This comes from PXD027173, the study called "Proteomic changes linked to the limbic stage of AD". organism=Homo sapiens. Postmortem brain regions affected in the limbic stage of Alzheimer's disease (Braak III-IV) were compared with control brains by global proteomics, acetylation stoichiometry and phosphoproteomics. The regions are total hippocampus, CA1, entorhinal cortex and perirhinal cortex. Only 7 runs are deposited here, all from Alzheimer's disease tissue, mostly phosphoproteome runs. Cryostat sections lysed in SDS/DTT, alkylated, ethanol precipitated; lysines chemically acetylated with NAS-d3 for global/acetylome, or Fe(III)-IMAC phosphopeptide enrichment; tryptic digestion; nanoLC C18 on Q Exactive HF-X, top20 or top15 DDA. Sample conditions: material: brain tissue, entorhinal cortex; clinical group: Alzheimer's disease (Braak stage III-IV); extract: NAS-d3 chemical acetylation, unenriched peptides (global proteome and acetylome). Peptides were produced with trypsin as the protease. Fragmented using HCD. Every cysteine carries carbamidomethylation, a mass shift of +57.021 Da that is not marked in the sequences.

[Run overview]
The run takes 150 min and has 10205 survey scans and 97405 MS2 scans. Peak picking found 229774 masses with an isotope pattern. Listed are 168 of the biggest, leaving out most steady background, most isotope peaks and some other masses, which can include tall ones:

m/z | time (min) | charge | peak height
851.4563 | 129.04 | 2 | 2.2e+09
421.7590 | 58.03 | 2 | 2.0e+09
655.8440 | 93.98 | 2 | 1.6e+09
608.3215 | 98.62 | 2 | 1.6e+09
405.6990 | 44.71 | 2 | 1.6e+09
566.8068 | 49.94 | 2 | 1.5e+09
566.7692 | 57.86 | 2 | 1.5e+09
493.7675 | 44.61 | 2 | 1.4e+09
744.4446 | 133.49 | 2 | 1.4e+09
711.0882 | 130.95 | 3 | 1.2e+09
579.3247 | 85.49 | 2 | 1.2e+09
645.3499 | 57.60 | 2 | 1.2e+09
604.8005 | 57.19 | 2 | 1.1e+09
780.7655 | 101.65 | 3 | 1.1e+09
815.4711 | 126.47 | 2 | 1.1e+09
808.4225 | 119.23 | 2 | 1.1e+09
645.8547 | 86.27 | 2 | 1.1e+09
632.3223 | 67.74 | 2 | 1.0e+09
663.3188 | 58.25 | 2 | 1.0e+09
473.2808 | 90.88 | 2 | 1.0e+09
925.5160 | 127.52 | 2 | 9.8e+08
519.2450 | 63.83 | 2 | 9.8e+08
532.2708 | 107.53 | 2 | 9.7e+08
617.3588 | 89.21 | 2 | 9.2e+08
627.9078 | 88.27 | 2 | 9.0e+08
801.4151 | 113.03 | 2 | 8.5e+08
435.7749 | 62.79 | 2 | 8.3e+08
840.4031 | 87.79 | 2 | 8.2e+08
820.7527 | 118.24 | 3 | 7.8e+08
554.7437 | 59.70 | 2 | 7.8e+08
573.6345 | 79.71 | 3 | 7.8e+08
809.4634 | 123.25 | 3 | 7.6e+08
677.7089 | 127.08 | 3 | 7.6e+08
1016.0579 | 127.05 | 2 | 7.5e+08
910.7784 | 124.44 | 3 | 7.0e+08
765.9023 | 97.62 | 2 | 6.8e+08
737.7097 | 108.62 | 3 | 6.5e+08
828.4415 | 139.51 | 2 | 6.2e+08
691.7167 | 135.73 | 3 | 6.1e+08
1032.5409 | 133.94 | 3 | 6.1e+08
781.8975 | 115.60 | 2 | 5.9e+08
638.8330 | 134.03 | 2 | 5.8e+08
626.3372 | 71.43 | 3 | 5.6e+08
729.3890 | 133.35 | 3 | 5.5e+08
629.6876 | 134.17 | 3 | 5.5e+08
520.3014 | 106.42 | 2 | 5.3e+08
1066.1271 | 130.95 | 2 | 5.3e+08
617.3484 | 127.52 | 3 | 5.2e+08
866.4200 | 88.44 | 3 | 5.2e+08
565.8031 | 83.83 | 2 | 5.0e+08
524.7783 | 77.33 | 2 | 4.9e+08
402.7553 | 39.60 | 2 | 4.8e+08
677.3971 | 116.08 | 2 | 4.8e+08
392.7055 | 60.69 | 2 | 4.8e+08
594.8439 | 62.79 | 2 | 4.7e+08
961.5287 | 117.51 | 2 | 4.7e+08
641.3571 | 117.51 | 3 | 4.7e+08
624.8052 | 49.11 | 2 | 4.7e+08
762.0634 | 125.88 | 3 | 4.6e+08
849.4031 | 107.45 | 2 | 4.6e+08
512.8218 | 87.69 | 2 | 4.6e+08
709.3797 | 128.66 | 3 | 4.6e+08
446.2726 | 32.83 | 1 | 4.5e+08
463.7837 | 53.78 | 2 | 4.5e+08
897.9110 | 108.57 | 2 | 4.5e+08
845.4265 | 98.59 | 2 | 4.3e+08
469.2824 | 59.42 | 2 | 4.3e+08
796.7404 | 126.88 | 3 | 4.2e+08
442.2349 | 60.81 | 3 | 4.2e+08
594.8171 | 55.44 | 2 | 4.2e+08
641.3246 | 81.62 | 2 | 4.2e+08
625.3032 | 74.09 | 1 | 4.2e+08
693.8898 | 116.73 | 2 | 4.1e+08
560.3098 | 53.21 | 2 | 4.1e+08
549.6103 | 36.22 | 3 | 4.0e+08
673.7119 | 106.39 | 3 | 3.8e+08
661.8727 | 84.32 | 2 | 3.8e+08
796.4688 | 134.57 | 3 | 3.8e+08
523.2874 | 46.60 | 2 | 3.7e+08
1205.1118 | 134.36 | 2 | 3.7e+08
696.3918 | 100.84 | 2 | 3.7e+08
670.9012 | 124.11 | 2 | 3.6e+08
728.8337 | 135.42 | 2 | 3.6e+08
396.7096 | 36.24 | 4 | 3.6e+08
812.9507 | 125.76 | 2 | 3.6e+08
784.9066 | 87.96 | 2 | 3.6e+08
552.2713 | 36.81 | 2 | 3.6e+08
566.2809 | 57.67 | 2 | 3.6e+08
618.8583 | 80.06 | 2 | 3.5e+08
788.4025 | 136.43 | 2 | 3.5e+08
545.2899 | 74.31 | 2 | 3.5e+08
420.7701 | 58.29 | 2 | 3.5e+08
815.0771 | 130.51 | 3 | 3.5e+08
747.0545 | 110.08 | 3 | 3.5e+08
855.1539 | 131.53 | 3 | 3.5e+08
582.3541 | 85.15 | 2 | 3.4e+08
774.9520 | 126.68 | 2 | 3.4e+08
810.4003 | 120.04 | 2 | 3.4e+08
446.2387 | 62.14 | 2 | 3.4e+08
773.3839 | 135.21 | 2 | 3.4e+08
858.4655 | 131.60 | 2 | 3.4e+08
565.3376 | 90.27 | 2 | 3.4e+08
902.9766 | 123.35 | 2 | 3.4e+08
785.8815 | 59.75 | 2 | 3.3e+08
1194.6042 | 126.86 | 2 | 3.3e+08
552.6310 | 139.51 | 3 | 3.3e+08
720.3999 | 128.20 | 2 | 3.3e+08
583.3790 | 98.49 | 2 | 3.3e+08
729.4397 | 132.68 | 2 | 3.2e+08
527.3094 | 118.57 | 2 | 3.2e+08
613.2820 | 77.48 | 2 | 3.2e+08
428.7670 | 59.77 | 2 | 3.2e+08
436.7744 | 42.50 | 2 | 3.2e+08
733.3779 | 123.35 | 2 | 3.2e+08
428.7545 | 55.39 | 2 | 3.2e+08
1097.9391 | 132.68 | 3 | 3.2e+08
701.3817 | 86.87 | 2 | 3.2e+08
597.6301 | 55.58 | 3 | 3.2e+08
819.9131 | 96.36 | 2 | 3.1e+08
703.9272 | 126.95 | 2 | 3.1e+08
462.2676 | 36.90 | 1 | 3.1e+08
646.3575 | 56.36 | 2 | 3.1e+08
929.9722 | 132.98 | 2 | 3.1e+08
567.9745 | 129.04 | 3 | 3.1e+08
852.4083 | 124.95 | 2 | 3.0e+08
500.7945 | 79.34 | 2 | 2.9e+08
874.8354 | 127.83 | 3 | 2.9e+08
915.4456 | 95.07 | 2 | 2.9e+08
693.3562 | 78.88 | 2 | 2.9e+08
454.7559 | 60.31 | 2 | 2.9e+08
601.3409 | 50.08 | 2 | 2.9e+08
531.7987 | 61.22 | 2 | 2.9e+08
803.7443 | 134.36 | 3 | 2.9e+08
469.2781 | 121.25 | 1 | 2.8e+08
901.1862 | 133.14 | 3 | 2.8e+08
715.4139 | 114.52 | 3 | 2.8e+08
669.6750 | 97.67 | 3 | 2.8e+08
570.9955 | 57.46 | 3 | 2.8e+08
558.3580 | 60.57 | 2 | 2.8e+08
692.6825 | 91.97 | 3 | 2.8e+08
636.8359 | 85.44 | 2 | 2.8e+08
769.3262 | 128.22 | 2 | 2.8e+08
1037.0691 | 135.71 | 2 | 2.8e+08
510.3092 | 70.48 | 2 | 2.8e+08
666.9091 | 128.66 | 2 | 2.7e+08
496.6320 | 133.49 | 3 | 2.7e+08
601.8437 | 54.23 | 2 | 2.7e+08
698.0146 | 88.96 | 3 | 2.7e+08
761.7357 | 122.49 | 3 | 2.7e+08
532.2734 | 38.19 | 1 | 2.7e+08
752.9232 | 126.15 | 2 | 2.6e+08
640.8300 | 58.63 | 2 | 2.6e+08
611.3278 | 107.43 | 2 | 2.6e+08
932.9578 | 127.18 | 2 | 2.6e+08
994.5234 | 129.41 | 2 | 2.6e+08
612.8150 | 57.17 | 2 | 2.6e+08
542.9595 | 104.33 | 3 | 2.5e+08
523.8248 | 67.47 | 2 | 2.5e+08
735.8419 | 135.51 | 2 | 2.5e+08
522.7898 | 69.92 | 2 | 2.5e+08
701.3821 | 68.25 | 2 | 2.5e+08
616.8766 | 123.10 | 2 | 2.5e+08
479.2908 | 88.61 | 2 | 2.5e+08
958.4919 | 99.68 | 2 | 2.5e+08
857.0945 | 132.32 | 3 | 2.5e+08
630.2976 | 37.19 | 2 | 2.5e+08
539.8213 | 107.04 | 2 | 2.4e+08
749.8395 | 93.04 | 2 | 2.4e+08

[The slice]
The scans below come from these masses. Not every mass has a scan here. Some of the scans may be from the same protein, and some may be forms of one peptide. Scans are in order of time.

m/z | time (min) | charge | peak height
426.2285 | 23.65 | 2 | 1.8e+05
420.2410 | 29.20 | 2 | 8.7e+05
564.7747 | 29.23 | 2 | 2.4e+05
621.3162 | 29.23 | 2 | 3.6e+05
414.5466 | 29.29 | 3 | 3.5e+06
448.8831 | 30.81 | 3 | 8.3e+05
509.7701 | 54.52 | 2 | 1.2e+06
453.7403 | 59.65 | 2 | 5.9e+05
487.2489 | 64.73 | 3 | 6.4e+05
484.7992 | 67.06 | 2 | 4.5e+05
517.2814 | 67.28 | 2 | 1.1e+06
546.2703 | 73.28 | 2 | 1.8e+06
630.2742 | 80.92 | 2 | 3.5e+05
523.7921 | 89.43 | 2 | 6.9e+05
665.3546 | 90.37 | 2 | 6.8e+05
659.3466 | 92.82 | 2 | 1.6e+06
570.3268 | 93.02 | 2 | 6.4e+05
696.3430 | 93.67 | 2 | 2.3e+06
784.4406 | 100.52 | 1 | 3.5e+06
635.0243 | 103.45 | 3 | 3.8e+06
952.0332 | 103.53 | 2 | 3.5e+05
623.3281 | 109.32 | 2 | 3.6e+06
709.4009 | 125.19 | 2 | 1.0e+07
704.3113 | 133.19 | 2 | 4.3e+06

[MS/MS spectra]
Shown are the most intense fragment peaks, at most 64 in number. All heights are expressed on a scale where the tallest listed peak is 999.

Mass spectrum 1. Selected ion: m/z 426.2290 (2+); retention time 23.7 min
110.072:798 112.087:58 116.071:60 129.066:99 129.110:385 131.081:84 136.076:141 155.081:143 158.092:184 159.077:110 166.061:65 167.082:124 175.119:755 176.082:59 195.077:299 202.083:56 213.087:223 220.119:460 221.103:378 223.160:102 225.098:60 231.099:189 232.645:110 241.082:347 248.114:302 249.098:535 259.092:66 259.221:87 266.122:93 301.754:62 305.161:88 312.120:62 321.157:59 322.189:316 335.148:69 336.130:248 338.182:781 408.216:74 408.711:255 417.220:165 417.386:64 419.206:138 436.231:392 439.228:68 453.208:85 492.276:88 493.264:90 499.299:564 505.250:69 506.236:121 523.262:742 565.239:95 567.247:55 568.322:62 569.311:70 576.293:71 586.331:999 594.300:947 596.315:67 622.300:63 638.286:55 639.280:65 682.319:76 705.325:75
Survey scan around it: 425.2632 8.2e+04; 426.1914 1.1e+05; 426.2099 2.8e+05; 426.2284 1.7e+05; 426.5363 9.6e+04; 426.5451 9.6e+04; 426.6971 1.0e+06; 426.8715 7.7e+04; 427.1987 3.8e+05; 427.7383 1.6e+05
Sequence: QHSPNLR
Posterior probability: 0.90
Other possibilities: none close
Assigned peaks: y5 at 586.331 | imm. H at 110.072 | y1 at 175.119 | y4 at 499.299 | b2-NH3 at 249.098 | b2-H2O at 248.114 | b3-NH3 at 336.130 | y1-NH3 at 158.092 | precursor-H2O^2 at 417.220 | b2 at 266.122 | y5-NH3 at 569.311 | b3-H2O at 335.148 | y5-H2O at 568.322 | imm. R-NH3 at 112.087

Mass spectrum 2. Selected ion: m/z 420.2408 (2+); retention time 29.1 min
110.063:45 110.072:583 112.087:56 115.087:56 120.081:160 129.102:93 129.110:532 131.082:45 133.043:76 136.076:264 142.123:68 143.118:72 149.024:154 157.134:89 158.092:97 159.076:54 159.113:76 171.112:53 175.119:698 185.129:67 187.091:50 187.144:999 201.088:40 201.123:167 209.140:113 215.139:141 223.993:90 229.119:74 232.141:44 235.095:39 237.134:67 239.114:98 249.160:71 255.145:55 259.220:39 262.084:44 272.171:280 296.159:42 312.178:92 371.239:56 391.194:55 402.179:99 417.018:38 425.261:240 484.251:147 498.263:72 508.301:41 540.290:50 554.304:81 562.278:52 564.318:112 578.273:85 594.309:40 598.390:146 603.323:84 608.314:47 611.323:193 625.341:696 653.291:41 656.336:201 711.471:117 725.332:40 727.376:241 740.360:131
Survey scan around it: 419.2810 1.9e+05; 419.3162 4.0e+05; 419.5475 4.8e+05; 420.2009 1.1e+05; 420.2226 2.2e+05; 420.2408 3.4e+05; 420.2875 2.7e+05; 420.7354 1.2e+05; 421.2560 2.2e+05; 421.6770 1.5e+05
Sequence: TIAELHR
Posterior probability: 0.80
Other possibilities: TLAELHR [0.05]
Assigned peaks under the best match: a2 at 187.144 | y1 at 175.119 | y5 at 625.341 | imm. H at 110.072 | y3 at 425.261 | b2 at 215.139 | y1-NH3 at 158.092 | y2 at 312.178 | IA-CO internal at 157.134 | y4 at 554.304 | IA internal at 185.129 | imm. R-NH3 at 112.087 | y5-NH3 at 608.314 | AE internal at 201.088

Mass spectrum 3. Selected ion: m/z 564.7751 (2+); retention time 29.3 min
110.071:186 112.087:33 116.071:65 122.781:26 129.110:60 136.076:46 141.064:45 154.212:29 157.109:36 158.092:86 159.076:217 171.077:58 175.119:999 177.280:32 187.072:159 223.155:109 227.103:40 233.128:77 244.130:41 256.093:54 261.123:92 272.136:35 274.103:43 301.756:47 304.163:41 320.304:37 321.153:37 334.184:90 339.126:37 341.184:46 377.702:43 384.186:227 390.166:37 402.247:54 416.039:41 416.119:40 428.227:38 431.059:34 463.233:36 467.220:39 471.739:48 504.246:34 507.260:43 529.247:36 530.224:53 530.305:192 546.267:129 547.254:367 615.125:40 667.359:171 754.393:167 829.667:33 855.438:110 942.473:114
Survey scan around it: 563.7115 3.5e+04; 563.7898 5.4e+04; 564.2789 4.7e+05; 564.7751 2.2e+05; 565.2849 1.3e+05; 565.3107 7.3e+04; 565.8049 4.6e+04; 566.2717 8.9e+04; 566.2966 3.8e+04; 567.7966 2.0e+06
Sequence: DASTSHQNLR
Posterior probability: 0.99
Other possibilities: none close
Assigned peaks: y1 at 175.119 | a2 at 159.076 | y4 at 530.305 | imm. H at 110.071 | y5 at 667.359 | y6 at 754.393 | b2 at 187.072 | y8 at 942.473 | y7 at 855.438 | y5^2 at 334.184 | y1-NH3 at 158.092 | y3 at 402.247 | b3-H2O at 256.093 | y8^2 at 471.739 | y6^2 at 377.702 | y9^2 at 507.260 | b3 at 274.103 | y7^2 at 428.227 | y1-H2O at 157.109 | y8-NH3^2 at 463.233 | imm. R-NH3 at 112.087

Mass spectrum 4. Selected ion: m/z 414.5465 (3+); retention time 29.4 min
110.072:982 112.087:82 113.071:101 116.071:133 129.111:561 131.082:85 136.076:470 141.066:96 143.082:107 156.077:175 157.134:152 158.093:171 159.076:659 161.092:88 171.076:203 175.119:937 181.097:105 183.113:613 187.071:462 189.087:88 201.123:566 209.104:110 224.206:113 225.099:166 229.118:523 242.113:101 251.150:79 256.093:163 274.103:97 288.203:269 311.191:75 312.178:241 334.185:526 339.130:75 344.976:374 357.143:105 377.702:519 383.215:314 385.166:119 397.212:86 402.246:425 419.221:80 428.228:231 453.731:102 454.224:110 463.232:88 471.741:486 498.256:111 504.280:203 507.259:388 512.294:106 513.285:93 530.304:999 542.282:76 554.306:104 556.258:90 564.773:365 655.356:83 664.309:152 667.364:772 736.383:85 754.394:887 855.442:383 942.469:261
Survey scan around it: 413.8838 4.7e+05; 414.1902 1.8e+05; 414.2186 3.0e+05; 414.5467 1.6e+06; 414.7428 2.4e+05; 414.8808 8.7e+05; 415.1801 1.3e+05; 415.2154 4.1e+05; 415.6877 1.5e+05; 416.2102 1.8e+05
Relative to scan 3, this peptide measures about 113.08 Da heavier. Shared peaks include scan 3's y5^2, y6, y6^2, y7, y7^2, y8, y8^2 and y9^2.
Sequence: LDASTSHQNLR
Posterior probability: 0.99
Other possibilities: none close
Assigned peaks: y4 at 530.304 | imm. H at 110.072 | y1 at 175.119 | y6 at 754.394 | y5 at 667.364 | AS internal at 159.076 | a2 at 201.123 | y5^2 at 334.185 | b2 at 229.118 | y6^2 at 377.702 | y8^2 at 471.741 | DA internal at 187.071 | y3 at 402.246 | y9^2 at 507.259 | y7 at 855.442 | y10^2 at 564.773 | y2 at 288.203 | y8 at 942.469 | y7^2 at 428.228 | ST-H2O internal at 171.076 | y1-NH3 at 158.093 | SH internal at 225.099 | DAS-H2O internal at 256.093 | y9-H2O^2 at 498.256 | y4-H2O at 512.294 | DAS internal at 274.103 | AS-H2O internal at 141.066 | y10-NH3^2 at 556.258 | y8-NH3^2 at 463.232 | ST-CO internal at 161.092 | ST internal at 189.087 | y6-H2O at 736.383 | AS-CO internal at 131.082 | imm. R-NH3 at 112.087 | y7-H2O^2 at 419.221

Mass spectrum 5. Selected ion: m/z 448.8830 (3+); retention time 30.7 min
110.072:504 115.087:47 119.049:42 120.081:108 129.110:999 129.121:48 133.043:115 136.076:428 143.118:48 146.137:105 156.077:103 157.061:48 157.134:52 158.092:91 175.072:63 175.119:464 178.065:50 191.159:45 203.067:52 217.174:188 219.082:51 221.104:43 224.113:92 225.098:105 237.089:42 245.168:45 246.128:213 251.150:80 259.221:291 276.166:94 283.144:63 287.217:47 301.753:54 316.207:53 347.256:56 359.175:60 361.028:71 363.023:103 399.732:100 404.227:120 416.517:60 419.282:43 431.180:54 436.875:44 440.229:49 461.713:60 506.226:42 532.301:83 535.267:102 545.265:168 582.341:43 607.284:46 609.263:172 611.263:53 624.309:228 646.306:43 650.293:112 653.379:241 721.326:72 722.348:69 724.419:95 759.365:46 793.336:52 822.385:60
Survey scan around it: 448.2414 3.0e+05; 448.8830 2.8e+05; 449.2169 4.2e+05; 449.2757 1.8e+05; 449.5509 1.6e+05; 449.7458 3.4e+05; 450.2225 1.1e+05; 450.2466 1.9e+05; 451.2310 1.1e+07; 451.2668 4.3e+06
Sequence: QGLSHTADMQTR
Posterior probability: 0.99
Other possibilities: none close
Assigned peaks: imm. H at 110.072 | y1 at 175.119 | b6 at 624.309 | y3 at 404.227 | y5 at 650.293 | y4 at 535.267 | y2 at 276.166 | a2 at 158.092 | y6 at 721.326 | y7 at 822.385 | b6-NH3 at 607.284

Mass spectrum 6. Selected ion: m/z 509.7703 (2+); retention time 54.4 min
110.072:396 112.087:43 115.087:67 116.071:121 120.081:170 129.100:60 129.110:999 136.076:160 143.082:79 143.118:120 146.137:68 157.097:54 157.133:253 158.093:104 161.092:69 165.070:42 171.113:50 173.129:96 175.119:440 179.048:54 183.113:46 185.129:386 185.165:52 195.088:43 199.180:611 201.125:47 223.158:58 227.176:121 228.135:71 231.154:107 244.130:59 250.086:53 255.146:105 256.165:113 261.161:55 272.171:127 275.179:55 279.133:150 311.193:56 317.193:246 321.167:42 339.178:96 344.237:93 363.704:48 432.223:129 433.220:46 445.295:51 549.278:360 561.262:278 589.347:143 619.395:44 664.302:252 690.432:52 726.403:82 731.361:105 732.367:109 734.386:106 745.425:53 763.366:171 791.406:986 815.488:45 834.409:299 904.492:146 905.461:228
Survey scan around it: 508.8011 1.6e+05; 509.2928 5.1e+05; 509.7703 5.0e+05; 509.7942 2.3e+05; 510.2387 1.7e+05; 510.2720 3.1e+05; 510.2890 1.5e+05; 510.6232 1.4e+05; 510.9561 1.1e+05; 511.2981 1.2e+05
Sequence: IAAVDYNPR
Posterior probability: 0.99
Other possibilities: none close
Assigned peaks: y1 at 175.119 | b2 at 185.129 | y4 at 549.278 | y7 at 834.409 | a2 at 157.133 | y5 at 664.302 | y6 at 763.366 | imm. Y at 136.076 | y2 at 272.171 | b3 at 256.165 | y2-NH3 at 255.146 | y1-NH3 at 158.093 | imm. R-NH3 at 112.087

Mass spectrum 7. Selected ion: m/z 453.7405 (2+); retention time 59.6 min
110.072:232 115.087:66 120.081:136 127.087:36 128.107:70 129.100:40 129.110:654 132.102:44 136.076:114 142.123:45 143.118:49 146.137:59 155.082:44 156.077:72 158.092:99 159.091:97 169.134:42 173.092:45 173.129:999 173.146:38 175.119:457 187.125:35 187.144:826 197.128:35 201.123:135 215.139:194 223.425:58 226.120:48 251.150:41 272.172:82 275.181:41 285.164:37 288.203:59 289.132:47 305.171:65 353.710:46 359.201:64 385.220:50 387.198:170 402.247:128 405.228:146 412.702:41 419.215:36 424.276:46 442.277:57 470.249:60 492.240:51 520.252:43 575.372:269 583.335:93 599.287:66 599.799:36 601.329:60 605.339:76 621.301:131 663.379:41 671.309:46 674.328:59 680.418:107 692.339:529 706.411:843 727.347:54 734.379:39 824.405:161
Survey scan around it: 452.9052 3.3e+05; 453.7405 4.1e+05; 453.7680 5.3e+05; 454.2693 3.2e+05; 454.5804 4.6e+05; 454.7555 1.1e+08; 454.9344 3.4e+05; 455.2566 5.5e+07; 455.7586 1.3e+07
Sequence: TLATDVMR
Posterior probability: 0.99
Other possibilities: none close
Assigned peaks: a2 at 187.144 | y6 at 692.339 | y1 at 175.119 | b2 at 215.139 | y3 at 405.228 | y5 at 621.301 | y1-NH3 at 158.092 | y6-H2O at 674.328 | y2-NH3 at 289.132 | y4 at 520.252 | b2-H2O at 197.128

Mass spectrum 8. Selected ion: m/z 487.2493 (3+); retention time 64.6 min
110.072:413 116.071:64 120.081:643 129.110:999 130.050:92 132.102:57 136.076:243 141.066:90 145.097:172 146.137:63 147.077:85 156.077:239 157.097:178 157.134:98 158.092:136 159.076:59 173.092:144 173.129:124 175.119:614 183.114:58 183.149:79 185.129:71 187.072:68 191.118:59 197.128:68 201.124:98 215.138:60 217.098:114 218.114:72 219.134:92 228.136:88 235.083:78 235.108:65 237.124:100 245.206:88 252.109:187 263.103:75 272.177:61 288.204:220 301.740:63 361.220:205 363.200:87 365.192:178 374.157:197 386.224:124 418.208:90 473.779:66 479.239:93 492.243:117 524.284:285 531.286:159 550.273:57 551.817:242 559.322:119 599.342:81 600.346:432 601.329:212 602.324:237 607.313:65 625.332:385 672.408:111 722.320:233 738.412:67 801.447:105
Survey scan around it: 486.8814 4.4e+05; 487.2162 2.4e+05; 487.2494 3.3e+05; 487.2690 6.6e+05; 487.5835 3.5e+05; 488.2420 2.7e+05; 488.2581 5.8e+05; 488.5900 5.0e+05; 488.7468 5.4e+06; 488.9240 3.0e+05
Sequence: NHLNAGDITYSVR
Posterior probability: 0.99
Other possibilities: none close
Assigned peaks: y1 at 175.119 | imm. H at 110.072 | y5 at 625.332 | y4 at 524.284 | imm. Y at 136.076 | b7 at 722.320 | y3 at 361.220 | b2 at 252.109 | b3 at 365.192 | y1-NH3 at 158.092 | b4 at 479.239 | b8^2 at 418.208 | b2-NH3 at 235.083 | y6 at 738.412 | y5-H2O at 607.313 | b5 at 550.273

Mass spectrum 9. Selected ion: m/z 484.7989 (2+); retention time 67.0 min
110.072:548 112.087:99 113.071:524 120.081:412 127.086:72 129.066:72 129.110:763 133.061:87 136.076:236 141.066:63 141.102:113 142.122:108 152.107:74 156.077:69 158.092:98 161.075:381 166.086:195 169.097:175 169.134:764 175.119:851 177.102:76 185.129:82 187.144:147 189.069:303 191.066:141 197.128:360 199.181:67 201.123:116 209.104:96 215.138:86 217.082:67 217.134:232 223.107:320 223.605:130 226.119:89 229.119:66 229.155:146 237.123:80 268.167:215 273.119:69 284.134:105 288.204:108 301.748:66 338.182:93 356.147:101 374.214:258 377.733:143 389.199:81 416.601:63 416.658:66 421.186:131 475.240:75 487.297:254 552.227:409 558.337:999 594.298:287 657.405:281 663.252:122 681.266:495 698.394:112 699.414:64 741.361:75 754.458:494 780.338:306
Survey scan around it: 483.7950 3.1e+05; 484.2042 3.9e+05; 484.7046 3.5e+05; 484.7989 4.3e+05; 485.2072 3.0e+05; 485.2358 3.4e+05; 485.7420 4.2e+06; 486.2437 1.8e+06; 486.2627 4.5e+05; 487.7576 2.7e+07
Sequence: LTPVAIAAGR
Posterior probability: 0.99
Other possibilities: none close
Assigned peaks: y6 at 558.337 | y1 at 175.119 | y8 at 754.458 | b2-H2O at 197.128 | y7 at 657.405 | y4 at 374.214 | y5 at 487.297 | PVA internal at 268.167 | a2 at 187.144 | y8^2 at 377.733 | imm. R-NH3 at 112.087 | y1-NH3 at 158.092 | b2 at 215.138

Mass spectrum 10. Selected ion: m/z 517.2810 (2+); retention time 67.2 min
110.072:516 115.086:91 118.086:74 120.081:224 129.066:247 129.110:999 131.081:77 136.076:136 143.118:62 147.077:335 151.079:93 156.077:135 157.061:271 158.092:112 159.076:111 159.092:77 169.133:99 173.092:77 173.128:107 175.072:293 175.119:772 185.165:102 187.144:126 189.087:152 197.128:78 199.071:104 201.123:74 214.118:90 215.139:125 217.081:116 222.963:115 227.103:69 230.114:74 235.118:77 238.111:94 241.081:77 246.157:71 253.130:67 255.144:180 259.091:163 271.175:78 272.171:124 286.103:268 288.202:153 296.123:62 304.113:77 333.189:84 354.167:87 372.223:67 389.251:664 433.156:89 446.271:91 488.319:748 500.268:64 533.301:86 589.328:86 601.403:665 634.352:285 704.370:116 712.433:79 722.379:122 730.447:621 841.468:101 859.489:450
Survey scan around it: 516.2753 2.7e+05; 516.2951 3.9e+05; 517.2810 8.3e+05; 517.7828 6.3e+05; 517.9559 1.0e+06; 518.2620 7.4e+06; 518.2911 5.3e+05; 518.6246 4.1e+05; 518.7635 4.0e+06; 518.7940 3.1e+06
Sequence: SSEELVTLR
Posterior probability: 0.99
Other possibilities: none close
Assigned peaks: y1 at 175.119 | y4 at 488.319 | y5 at 601.403 | y3 at 389.251 | y6 at 730.447 | y7 at 859.489 | a2 at 147.077 | b2 at 175.072 | b2-H2O at 157.061 | b3-H2O at 286.103 | EE internal at 259.091 | y2 at 288.202 | SE-CO internal at 189.087 | TL-CO internal at 187.144 | TL internal at 215.139 | SE internal at 217.081 | y1-NH3 at 158.092 | VT-CO internal at 173.128 | SE-H2O internal at 199.071 | b4 at 433.156 | y6-H2O at 712.433 | y2-NH3 at 271.175 | TL-H2O internal at 197.128 | b3 at 304.113 | EE-H2O internal at 241.081 | VT internal at 201.123 | y3-NH3 at 372.223

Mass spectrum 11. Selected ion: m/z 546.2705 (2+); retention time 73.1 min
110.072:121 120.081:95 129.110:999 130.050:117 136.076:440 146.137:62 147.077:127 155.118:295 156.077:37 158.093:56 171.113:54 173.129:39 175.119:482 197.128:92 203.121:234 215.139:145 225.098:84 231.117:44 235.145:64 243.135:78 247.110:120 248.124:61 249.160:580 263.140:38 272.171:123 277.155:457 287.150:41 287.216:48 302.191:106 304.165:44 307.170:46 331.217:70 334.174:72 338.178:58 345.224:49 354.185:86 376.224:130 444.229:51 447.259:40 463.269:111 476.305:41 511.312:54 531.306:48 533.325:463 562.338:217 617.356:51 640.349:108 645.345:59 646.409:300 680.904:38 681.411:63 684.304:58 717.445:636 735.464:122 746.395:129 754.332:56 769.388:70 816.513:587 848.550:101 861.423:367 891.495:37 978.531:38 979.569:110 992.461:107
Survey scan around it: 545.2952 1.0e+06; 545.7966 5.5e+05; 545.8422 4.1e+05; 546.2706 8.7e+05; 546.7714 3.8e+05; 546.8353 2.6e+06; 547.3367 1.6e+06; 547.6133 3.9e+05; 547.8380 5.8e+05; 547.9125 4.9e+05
Sequence: VMDTNWVAR
Posterior probability: 0.99
Other possibilities: none close
Assigned peaks: y1 at 175.119 | y7 at 861.423 | a2 at 203.121 | y6 at 746.395 | y8 at 992.461 | y5 at 645.345 | y1-NH3 at 158.093 | y3 at 345.224 | y4 at 531.306 | b2 at 231.117

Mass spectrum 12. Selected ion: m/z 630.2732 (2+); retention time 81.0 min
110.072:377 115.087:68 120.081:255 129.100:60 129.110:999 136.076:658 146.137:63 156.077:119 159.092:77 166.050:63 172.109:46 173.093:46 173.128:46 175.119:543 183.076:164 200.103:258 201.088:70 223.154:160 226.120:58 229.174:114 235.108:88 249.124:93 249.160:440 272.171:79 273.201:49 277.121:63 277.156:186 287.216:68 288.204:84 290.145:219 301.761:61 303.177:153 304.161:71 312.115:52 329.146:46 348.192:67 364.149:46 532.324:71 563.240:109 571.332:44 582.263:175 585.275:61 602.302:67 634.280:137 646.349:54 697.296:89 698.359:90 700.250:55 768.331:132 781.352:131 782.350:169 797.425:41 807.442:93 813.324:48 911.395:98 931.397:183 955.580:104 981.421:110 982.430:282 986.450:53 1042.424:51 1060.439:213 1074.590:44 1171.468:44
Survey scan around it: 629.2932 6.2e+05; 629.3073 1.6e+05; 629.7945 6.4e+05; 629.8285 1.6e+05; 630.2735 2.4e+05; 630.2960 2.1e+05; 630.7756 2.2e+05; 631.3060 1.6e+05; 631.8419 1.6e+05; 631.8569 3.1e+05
Sequence: AQEYADFMER
Posterior probability: 0.99
Other possibilities: none close
Assigned peaks: imm. Y at 136.076 | y1 at 175.119 | b2 at 200.103 | imm. F at 120.081 | y8 at 1060.439 | y7 at 931.397 | y4 at 582.263 | b2-NH3 at 183.076 | y6 at 768.331 | b5 at 563.240 | y5 at 697.296 | y2 at 304.161 | b3-NH3 at 312.115 | y8-H2O at 1042.424 | a2 at 172.109 | EYA internal at 364.149 | b3 at 329.146 | y9-NH3 at 1171.468

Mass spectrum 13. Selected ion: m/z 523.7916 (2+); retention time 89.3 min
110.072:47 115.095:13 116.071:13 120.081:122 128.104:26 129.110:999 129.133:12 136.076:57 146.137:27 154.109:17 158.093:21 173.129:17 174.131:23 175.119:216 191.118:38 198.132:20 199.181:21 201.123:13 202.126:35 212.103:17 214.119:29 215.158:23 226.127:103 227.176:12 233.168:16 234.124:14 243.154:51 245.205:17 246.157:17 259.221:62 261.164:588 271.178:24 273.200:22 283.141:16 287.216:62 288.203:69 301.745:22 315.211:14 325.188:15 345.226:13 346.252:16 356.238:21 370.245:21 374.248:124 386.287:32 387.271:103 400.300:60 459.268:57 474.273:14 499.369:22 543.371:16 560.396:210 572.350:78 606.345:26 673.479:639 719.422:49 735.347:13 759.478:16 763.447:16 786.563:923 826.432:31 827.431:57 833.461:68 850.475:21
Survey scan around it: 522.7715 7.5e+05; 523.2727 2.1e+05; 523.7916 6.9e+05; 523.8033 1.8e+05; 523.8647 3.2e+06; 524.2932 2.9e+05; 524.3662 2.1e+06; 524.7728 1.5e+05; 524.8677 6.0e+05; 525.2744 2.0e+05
Sequence: GGVNFLNVAR
Posterior probability: 0.90
Other possibilities: none close
Assigned peaks: y1 at 175.119 | imm. F at 120.081 | y5 at 572.350 | y7 at 833.461 | y4 at 459.268 | y6 at 719.422 | b3 at 214.119 | y1-NH3 at 158.093 | y2 at 246.157 | y3 at 345.226

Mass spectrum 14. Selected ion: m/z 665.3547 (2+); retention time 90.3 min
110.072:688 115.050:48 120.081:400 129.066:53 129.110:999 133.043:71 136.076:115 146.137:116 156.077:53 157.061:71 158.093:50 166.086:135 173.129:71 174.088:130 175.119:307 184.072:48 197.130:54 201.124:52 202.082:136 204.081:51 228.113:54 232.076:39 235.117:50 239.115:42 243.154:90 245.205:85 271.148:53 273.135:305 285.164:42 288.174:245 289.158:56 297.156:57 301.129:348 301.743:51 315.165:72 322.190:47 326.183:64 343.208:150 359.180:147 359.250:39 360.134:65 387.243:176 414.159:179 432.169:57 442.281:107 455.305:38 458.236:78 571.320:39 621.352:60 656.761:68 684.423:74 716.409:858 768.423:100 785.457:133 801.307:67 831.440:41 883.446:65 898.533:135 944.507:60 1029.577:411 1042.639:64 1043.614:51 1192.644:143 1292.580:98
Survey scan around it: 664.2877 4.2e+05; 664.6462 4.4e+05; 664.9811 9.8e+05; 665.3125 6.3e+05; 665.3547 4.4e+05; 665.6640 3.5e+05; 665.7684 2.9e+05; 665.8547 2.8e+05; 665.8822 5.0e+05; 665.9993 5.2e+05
Sequence: HYMITLEVPAR
Posterior probability: 0.99
Other possibilities: none close
Assigned peaks: imm. H at 110.072 | y9 at 1029.577 | b2 at 301.129 | y1 at 175.119 | a2 at 273.135 | b3-H2O at 414.159 | y3 at 343.208 | y10 at 1192.644 | y8 at 898.533 | y7 at 785.457 | imm. Y at 136.076 | y4 at 442.281 | y7-NH3 at 768.423 | y3-NH3 at 326.183 | b3 at 432.169 | y1-NH3 at 158.093 | y5 at 571.320

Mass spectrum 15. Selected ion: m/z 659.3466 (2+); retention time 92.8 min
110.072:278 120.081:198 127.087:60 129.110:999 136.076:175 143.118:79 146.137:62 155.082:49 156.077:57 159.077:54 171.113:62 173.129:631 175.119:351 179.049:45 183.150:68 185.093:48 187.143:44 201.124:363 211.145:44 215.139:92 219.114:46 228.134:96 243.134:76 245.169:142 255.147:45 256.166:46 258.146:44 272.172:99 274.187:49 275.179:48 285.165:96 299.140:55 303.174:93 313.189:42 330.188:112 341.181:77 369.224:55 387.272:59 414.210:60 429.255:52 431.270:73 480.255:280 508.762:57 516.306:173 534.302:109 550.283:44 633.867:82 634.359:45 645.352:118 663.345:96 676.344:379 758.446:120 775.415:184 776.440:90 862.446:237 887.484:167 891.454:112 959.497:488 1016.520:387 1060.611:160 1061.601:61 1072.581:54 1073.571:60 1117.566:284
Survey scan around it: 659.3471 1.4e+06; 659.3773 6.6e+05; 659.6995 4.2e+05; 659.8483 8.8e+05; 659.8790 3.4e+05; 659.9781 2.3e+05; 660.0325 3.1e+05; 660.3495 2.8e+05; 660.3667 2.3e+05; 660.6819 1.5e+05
Sequence: SLTGPSVCELVR
Posterior probability: 0.99
Other possibilities: none close
Assigned peaks: a2 at 173.129 | y8 at 959.497 | y9 at 1016.520 | y5 at 676.344 | b2 at 201.124 | y1 at 175.119 | y10 at 1117.566 | y8^2 at 480.255 | y7 at 862.446 | y6 at 775.415 | LT internal at 215.139 | b4-H2O at 341.181 | EL internal at 243.134 | GP-CO internal at 127.087 | y3 at 387.272 | y9^2 at 508.762 | TG internal at 159.077 | y2 at 274.187 | GP internal at 155.082 | PS internal at 185.093 | y10-H2O^2 at 550.283 | LT-CO internal at 187.143

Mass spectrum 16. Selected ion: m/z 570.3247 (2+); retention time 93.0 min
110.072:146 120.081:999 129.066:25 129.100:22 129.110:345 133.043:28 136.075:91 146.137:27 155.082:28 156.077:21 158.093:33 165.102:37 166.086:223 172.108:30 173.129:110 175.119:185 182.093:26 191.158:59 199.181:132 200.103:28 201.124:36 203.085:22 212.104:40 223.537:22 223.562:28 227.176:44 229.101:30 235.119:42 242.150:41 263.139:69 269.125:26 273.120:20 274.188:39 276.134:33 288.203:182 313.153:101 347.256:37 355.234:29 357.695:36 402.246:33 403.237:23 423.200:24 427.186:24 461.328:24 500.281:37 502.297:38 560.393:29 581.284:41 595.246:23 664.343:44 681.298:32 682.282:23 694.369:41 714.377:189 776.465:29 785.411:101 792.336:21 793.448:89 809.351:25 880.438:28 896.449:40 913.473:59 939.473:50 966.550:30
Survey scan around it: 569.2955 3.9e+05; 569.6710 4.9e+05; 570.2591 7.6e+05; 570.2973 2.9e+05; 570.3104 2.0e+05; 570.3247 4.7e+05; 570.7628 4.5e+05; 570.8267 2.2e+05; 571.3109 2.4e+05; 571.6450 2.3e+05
Sequence: LLQAPDVDLR
Posterior probability: 0.99
Other possibilities: none close
Assigned peaks: y6 at 714.377 | y1 at 175.119 | y2 at 288.203 | a2 at 199.181 | y7 at 785.411 | y8 at 913.473 | b2 at 227.176 | y8-NH3 at 896.449 | y4 at 502.297 | y6^2 at 357.695 | y1-NH3 at 158.093 | b3 at 355.234 | PDVD internal at 427.186

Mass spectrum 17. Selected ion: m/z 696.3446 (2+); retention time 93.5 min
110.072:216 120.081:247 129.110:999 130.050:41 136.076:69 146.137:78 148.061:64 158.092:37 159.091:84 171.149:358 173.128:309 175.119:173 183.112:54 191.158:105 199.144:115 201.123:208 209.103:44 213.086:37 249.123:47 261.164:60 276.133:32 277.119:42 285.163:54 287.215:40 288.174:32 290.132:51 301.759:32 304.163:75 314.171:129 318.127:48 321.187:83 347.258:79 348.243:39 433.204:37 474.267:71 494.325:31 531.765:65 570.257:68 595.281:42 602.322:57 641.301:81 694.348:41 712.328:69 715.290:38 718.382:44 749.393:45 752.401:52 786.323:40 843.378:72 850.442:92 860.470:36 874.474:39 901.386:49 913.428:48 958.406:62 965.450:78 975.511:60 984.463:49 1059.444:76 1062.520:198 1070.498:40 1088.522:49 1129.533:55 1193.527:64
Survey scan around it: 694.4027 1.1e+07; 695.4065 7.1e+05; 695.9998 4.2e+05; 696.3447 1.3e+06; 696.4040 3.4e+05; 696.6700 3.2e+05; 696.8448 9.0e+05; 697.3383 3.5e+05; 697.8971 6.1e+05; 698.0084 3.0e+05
Sequence: SLEPDTFQGLER
Posterior probability: 0.99
Other possibilities: none close
Assigned peaks: a2 at 173.128 | imm. F at 120.081 | b2 at 201.123 | y9 at 1062.520 | y1 at 175.119 | y7 at 850.442 | y2 at 304.163 | y4 at 474.267 | y9^2 at 531.765 | b9-NH3 at 958.406 | y5 at 602.322 | b2-H2O at 183.112 | b8-NH3 at 901.386 | b10 at 1088.522 | y6 at 749.393 | y1-NH3 at 158.092

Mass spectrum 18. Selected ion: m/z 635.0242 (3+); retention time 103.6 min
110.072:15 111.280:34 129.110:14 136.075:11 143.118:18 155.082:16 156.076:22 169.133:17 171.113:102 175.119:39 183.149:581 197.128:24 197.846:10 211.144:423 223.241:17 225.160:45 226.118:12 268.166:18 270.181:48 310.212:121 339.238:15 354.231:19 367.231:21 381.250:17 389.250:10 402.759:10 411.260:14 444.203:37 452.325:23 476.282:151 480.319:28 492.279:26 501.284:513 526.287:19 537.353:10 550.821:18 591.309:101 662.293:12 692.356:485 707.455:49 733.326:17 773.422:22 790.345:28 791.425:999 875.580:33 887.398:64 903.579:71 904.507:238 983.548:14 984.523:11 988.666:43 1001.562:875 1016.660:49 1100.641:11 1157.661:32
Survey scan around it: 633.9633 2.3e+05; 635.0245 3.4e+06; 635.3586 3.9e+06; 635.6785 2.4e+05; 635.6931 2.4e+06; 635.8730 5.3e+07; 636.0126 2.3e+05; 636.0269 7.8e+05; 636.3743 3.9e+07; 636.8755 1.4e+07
Sequence: RPGIIVAPVLPGAYQQSH
Posterior probability: 0.90
Other possibilities: none close
Assigned peaks: b9 at 903.579 | y8 at 887.398 | b10 at 1016.660 | b7 at 707.455 | a10 at 988.666 | y8^2 at 444.203 | a9 at 875.580 | y7 at 790.345 | y1 at 156.076 | b7^2 at 354.231 | y6 at 733.326 | imm. H at 110.072 | y5 at 662.293 | imm. Y at 136.075 | b8^2 at 402.759 | b5 at 537.353

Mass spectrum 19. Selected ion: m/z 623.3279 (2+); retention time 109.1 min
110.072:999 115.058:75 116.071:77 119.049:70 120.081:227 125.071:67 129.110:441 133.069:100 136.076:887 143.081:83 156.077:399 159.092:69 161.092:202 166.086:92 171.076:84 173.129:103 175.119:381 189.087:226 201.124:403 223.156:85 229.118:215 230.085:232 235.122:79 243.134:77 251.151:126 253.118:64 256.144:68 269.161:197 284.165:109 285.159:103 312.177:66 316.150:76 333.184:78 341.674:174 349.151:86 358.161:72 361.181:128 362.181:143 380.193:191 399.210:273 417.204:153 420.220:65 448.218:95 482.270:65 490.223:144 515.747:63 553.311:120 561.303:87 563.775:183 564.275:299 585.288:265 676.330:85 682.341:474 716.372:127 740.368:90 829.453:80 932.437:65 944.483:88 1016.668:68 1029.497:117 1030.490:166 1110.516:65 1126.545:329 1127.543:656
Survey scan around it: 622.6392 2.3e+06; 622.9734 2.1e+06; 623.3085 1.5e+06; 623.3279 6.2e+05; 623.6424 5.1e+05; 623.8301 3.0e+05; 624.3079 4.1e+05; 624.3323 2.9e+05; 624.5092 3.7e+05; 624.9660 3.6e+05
Sequence: TSLDLYANVIH
Posterior probability: 0.99
Other possibilities: none close
Assigned peaks: imm. H at 110.072 | imm. Y at 136.076 | y1 at 156.077 | b2 at 189.087 | a2 at 161.092 | y2 at 269.161 | y6 at 716.372 | y2-H2O at 251.151 | y5 at 553.311 | YANV internal at 448.218 | y8 at 944.483 | YAN internal at 349.151 | b2-H2O at 171.076 | y7 at 829.453 | SLD internal at 316.150 | y4 at 482.270

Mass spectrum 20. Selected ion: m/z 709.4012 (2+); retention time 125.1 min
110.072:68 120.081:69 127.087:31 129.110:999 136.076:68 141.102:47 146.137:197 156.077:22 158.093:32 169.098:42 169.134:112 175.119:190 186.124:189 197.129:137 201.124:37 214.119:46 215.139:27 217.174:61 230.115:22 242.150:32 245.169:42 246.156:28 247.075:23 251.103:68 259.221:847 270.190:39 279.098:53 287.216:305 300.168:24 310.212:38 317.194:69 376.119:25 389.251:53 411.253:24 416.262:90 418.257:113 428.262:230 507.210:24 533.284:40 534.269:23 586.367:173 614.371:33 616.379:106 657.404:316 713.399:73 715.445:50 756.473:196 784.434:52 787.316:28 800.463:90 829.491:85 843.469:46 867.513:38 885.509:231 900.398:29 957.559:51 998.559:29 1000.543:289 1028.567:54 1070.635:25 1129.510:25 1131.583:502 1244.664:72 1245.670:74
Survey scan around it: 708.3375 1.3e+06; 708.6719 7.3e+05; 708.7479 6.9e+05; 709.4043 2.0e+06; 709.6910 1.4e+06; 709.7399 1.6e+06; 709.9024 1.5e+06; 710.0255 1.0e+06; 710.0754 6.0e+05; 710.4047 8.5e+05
Sequence: none found

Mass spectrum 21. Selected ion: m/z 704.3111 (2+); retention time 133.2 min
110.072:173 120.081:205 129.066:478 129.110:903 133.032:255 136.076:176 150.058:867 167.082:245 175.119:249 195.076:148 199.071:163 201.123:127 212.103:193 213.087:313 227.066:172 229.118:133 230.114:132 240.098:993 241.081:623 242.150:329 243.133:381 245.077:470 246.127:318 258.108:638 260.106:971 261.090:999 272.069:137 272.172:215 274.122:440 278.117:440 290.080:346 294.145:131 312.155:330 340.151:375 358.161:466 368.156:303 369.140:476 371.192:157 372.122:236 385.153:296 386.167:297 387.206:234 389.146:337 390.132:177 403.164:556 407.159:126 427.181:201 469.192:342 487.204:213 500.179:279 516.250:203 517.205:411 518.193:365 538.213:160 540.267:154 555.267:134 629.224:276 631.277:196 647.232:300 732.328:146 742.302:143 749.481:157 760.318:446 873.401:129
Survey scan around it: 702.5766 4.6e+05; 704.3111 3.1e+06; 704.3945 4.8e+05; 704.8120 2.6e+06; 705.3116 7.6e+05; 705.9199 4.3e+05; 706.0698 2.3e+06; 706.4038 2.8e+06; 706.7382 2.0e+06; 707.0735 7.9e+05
Sequence: EDLECLIQEQM
Posterior probability: 0.99
Other possibilities: none close
Assigned peaks: y2-NH3 at 261.090 | y2-H2O at 260.106 | y1 at 150.058 | LEC internal at 403.164 | b2 at 245.077 | b3 at 358.161 | b6 at 760.318 | y2 at 278.117 | y4-H2O at 517.205 | b3-H2O at 340.151 | y4-NH3 at 518.193 | b4-H2O at 469.192 | y3-H2O at 389.146 | QEQ-H2O internal at 368.156 | b5 at 647.232 | QEQ internal at 386.167 | LEC-H2O internal at 385.153 | b5-H2O at 629.224 | CLI internal at 387.206 | b4 at 487.204 | LECL internal at 516.250 | y5-NH3 at 631.277 | y3-NH3 at 390.132 | b2-H2O at 227.066 | IQE internal at 371.192 | a6 at 732.328 | b6-H2O at 742.302 | b7 at 873.401 | y3 at 407.159

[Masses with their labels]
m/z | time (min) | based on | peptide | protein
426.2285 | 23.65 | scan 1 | QHSPNLR | NEBL (or a close relative)
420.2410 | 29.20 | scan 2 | TIAELHR (I or L uncertain) | CALCOCO1 (or a close relative)
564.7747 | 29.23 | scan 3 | DASTSHQNLR | FSD1
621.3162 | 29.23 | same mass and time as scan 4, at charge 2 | LDASTSHQNLR | FSD1
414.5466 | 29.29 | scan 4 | LDASTSHQNLR | FSD1
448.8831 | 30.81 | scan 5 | QGLSHTADMQTR | ATP8A2
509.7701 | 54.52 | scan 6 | IAAVDYNPR | ADGRL3 (or a close relative)
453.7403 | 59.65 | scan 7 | TLATDVMR | CLCN4
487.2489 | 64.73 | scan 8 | NHLNAGDITYSVR | ADGRL3
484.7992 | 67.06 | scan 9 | LTPVAIAAGR | GSR
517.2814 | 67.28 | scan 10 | SSEELVTLR | GSR
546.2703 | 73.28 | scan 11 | VMDTNWVAR | ARHGAP44
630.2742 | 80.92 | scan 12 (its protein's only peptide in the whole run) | AQEYADFMER | BRINP2 (rests on one peptide)
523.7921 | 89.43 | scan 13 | GGVNFLNVAR | CALCOCO1
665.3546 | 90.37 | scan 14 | HYMITLEVPAR | BCS1L
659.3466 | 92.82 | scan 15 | SLTGPSVCELVR | GATD1
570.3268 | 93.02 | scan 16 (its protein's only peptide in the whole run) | LLQAPDVDLR | SORCS3 (rests on one peptide)
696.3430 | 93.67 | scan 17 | SLEPDTFQGLER | RTN4RL2
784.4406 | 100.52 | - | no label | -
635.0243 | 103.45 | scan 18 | RPGIIVAPVLPGAYQQSH | NEBL
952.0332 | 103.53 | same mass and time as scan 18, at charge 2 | RPGIIVAPVLPGAYQQSH | NEBL
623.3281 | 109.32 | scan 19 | TSLDLYANVIH | IDH3G
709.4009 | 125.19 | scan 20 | no label | -
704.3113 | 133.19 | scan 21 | EDLECLIQEQM | ADD3

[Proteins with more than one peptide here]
- Scans 1 and 18: 2 peptides of Isoform 2 of Nebulette (NEBL, O76041-2). These scans cover residues 171-188 and 207-213 of its 270 residues. 1 of the peptides could also come from a close relative.
- Scans 2 and 13: 2 peptides of Calcium-binding and coiled-coil domain-containing protein 1 (CALCOCO1, Q9P1Z2). These scans cover residues 13-22 and 376-382 of its 691 residues. 1 of the peptides could also come from a close relative.
- Scans 3 and 4: 2 peptides of Fibronectin type III and SPRY domain-containing protein 1 (FSD1, Q9BTV5). These scans cover residues 272-282 of its 496 residues.
- Scans 6 and 8: 2 peptides of Adhesion G protein-coupled receptor L3 (ADGRL3, Q9HAR2). These scans cover residues 364-372 and 581-593 of its 1447 residues. 1 of the peptides could also come from a close relative.
- Scans 9 and 10: 2 peptides of Glutathione reductase, mitochondrial (GSR, P00390). These scans cover residues 382-391 and 514-522 of its 522 residues.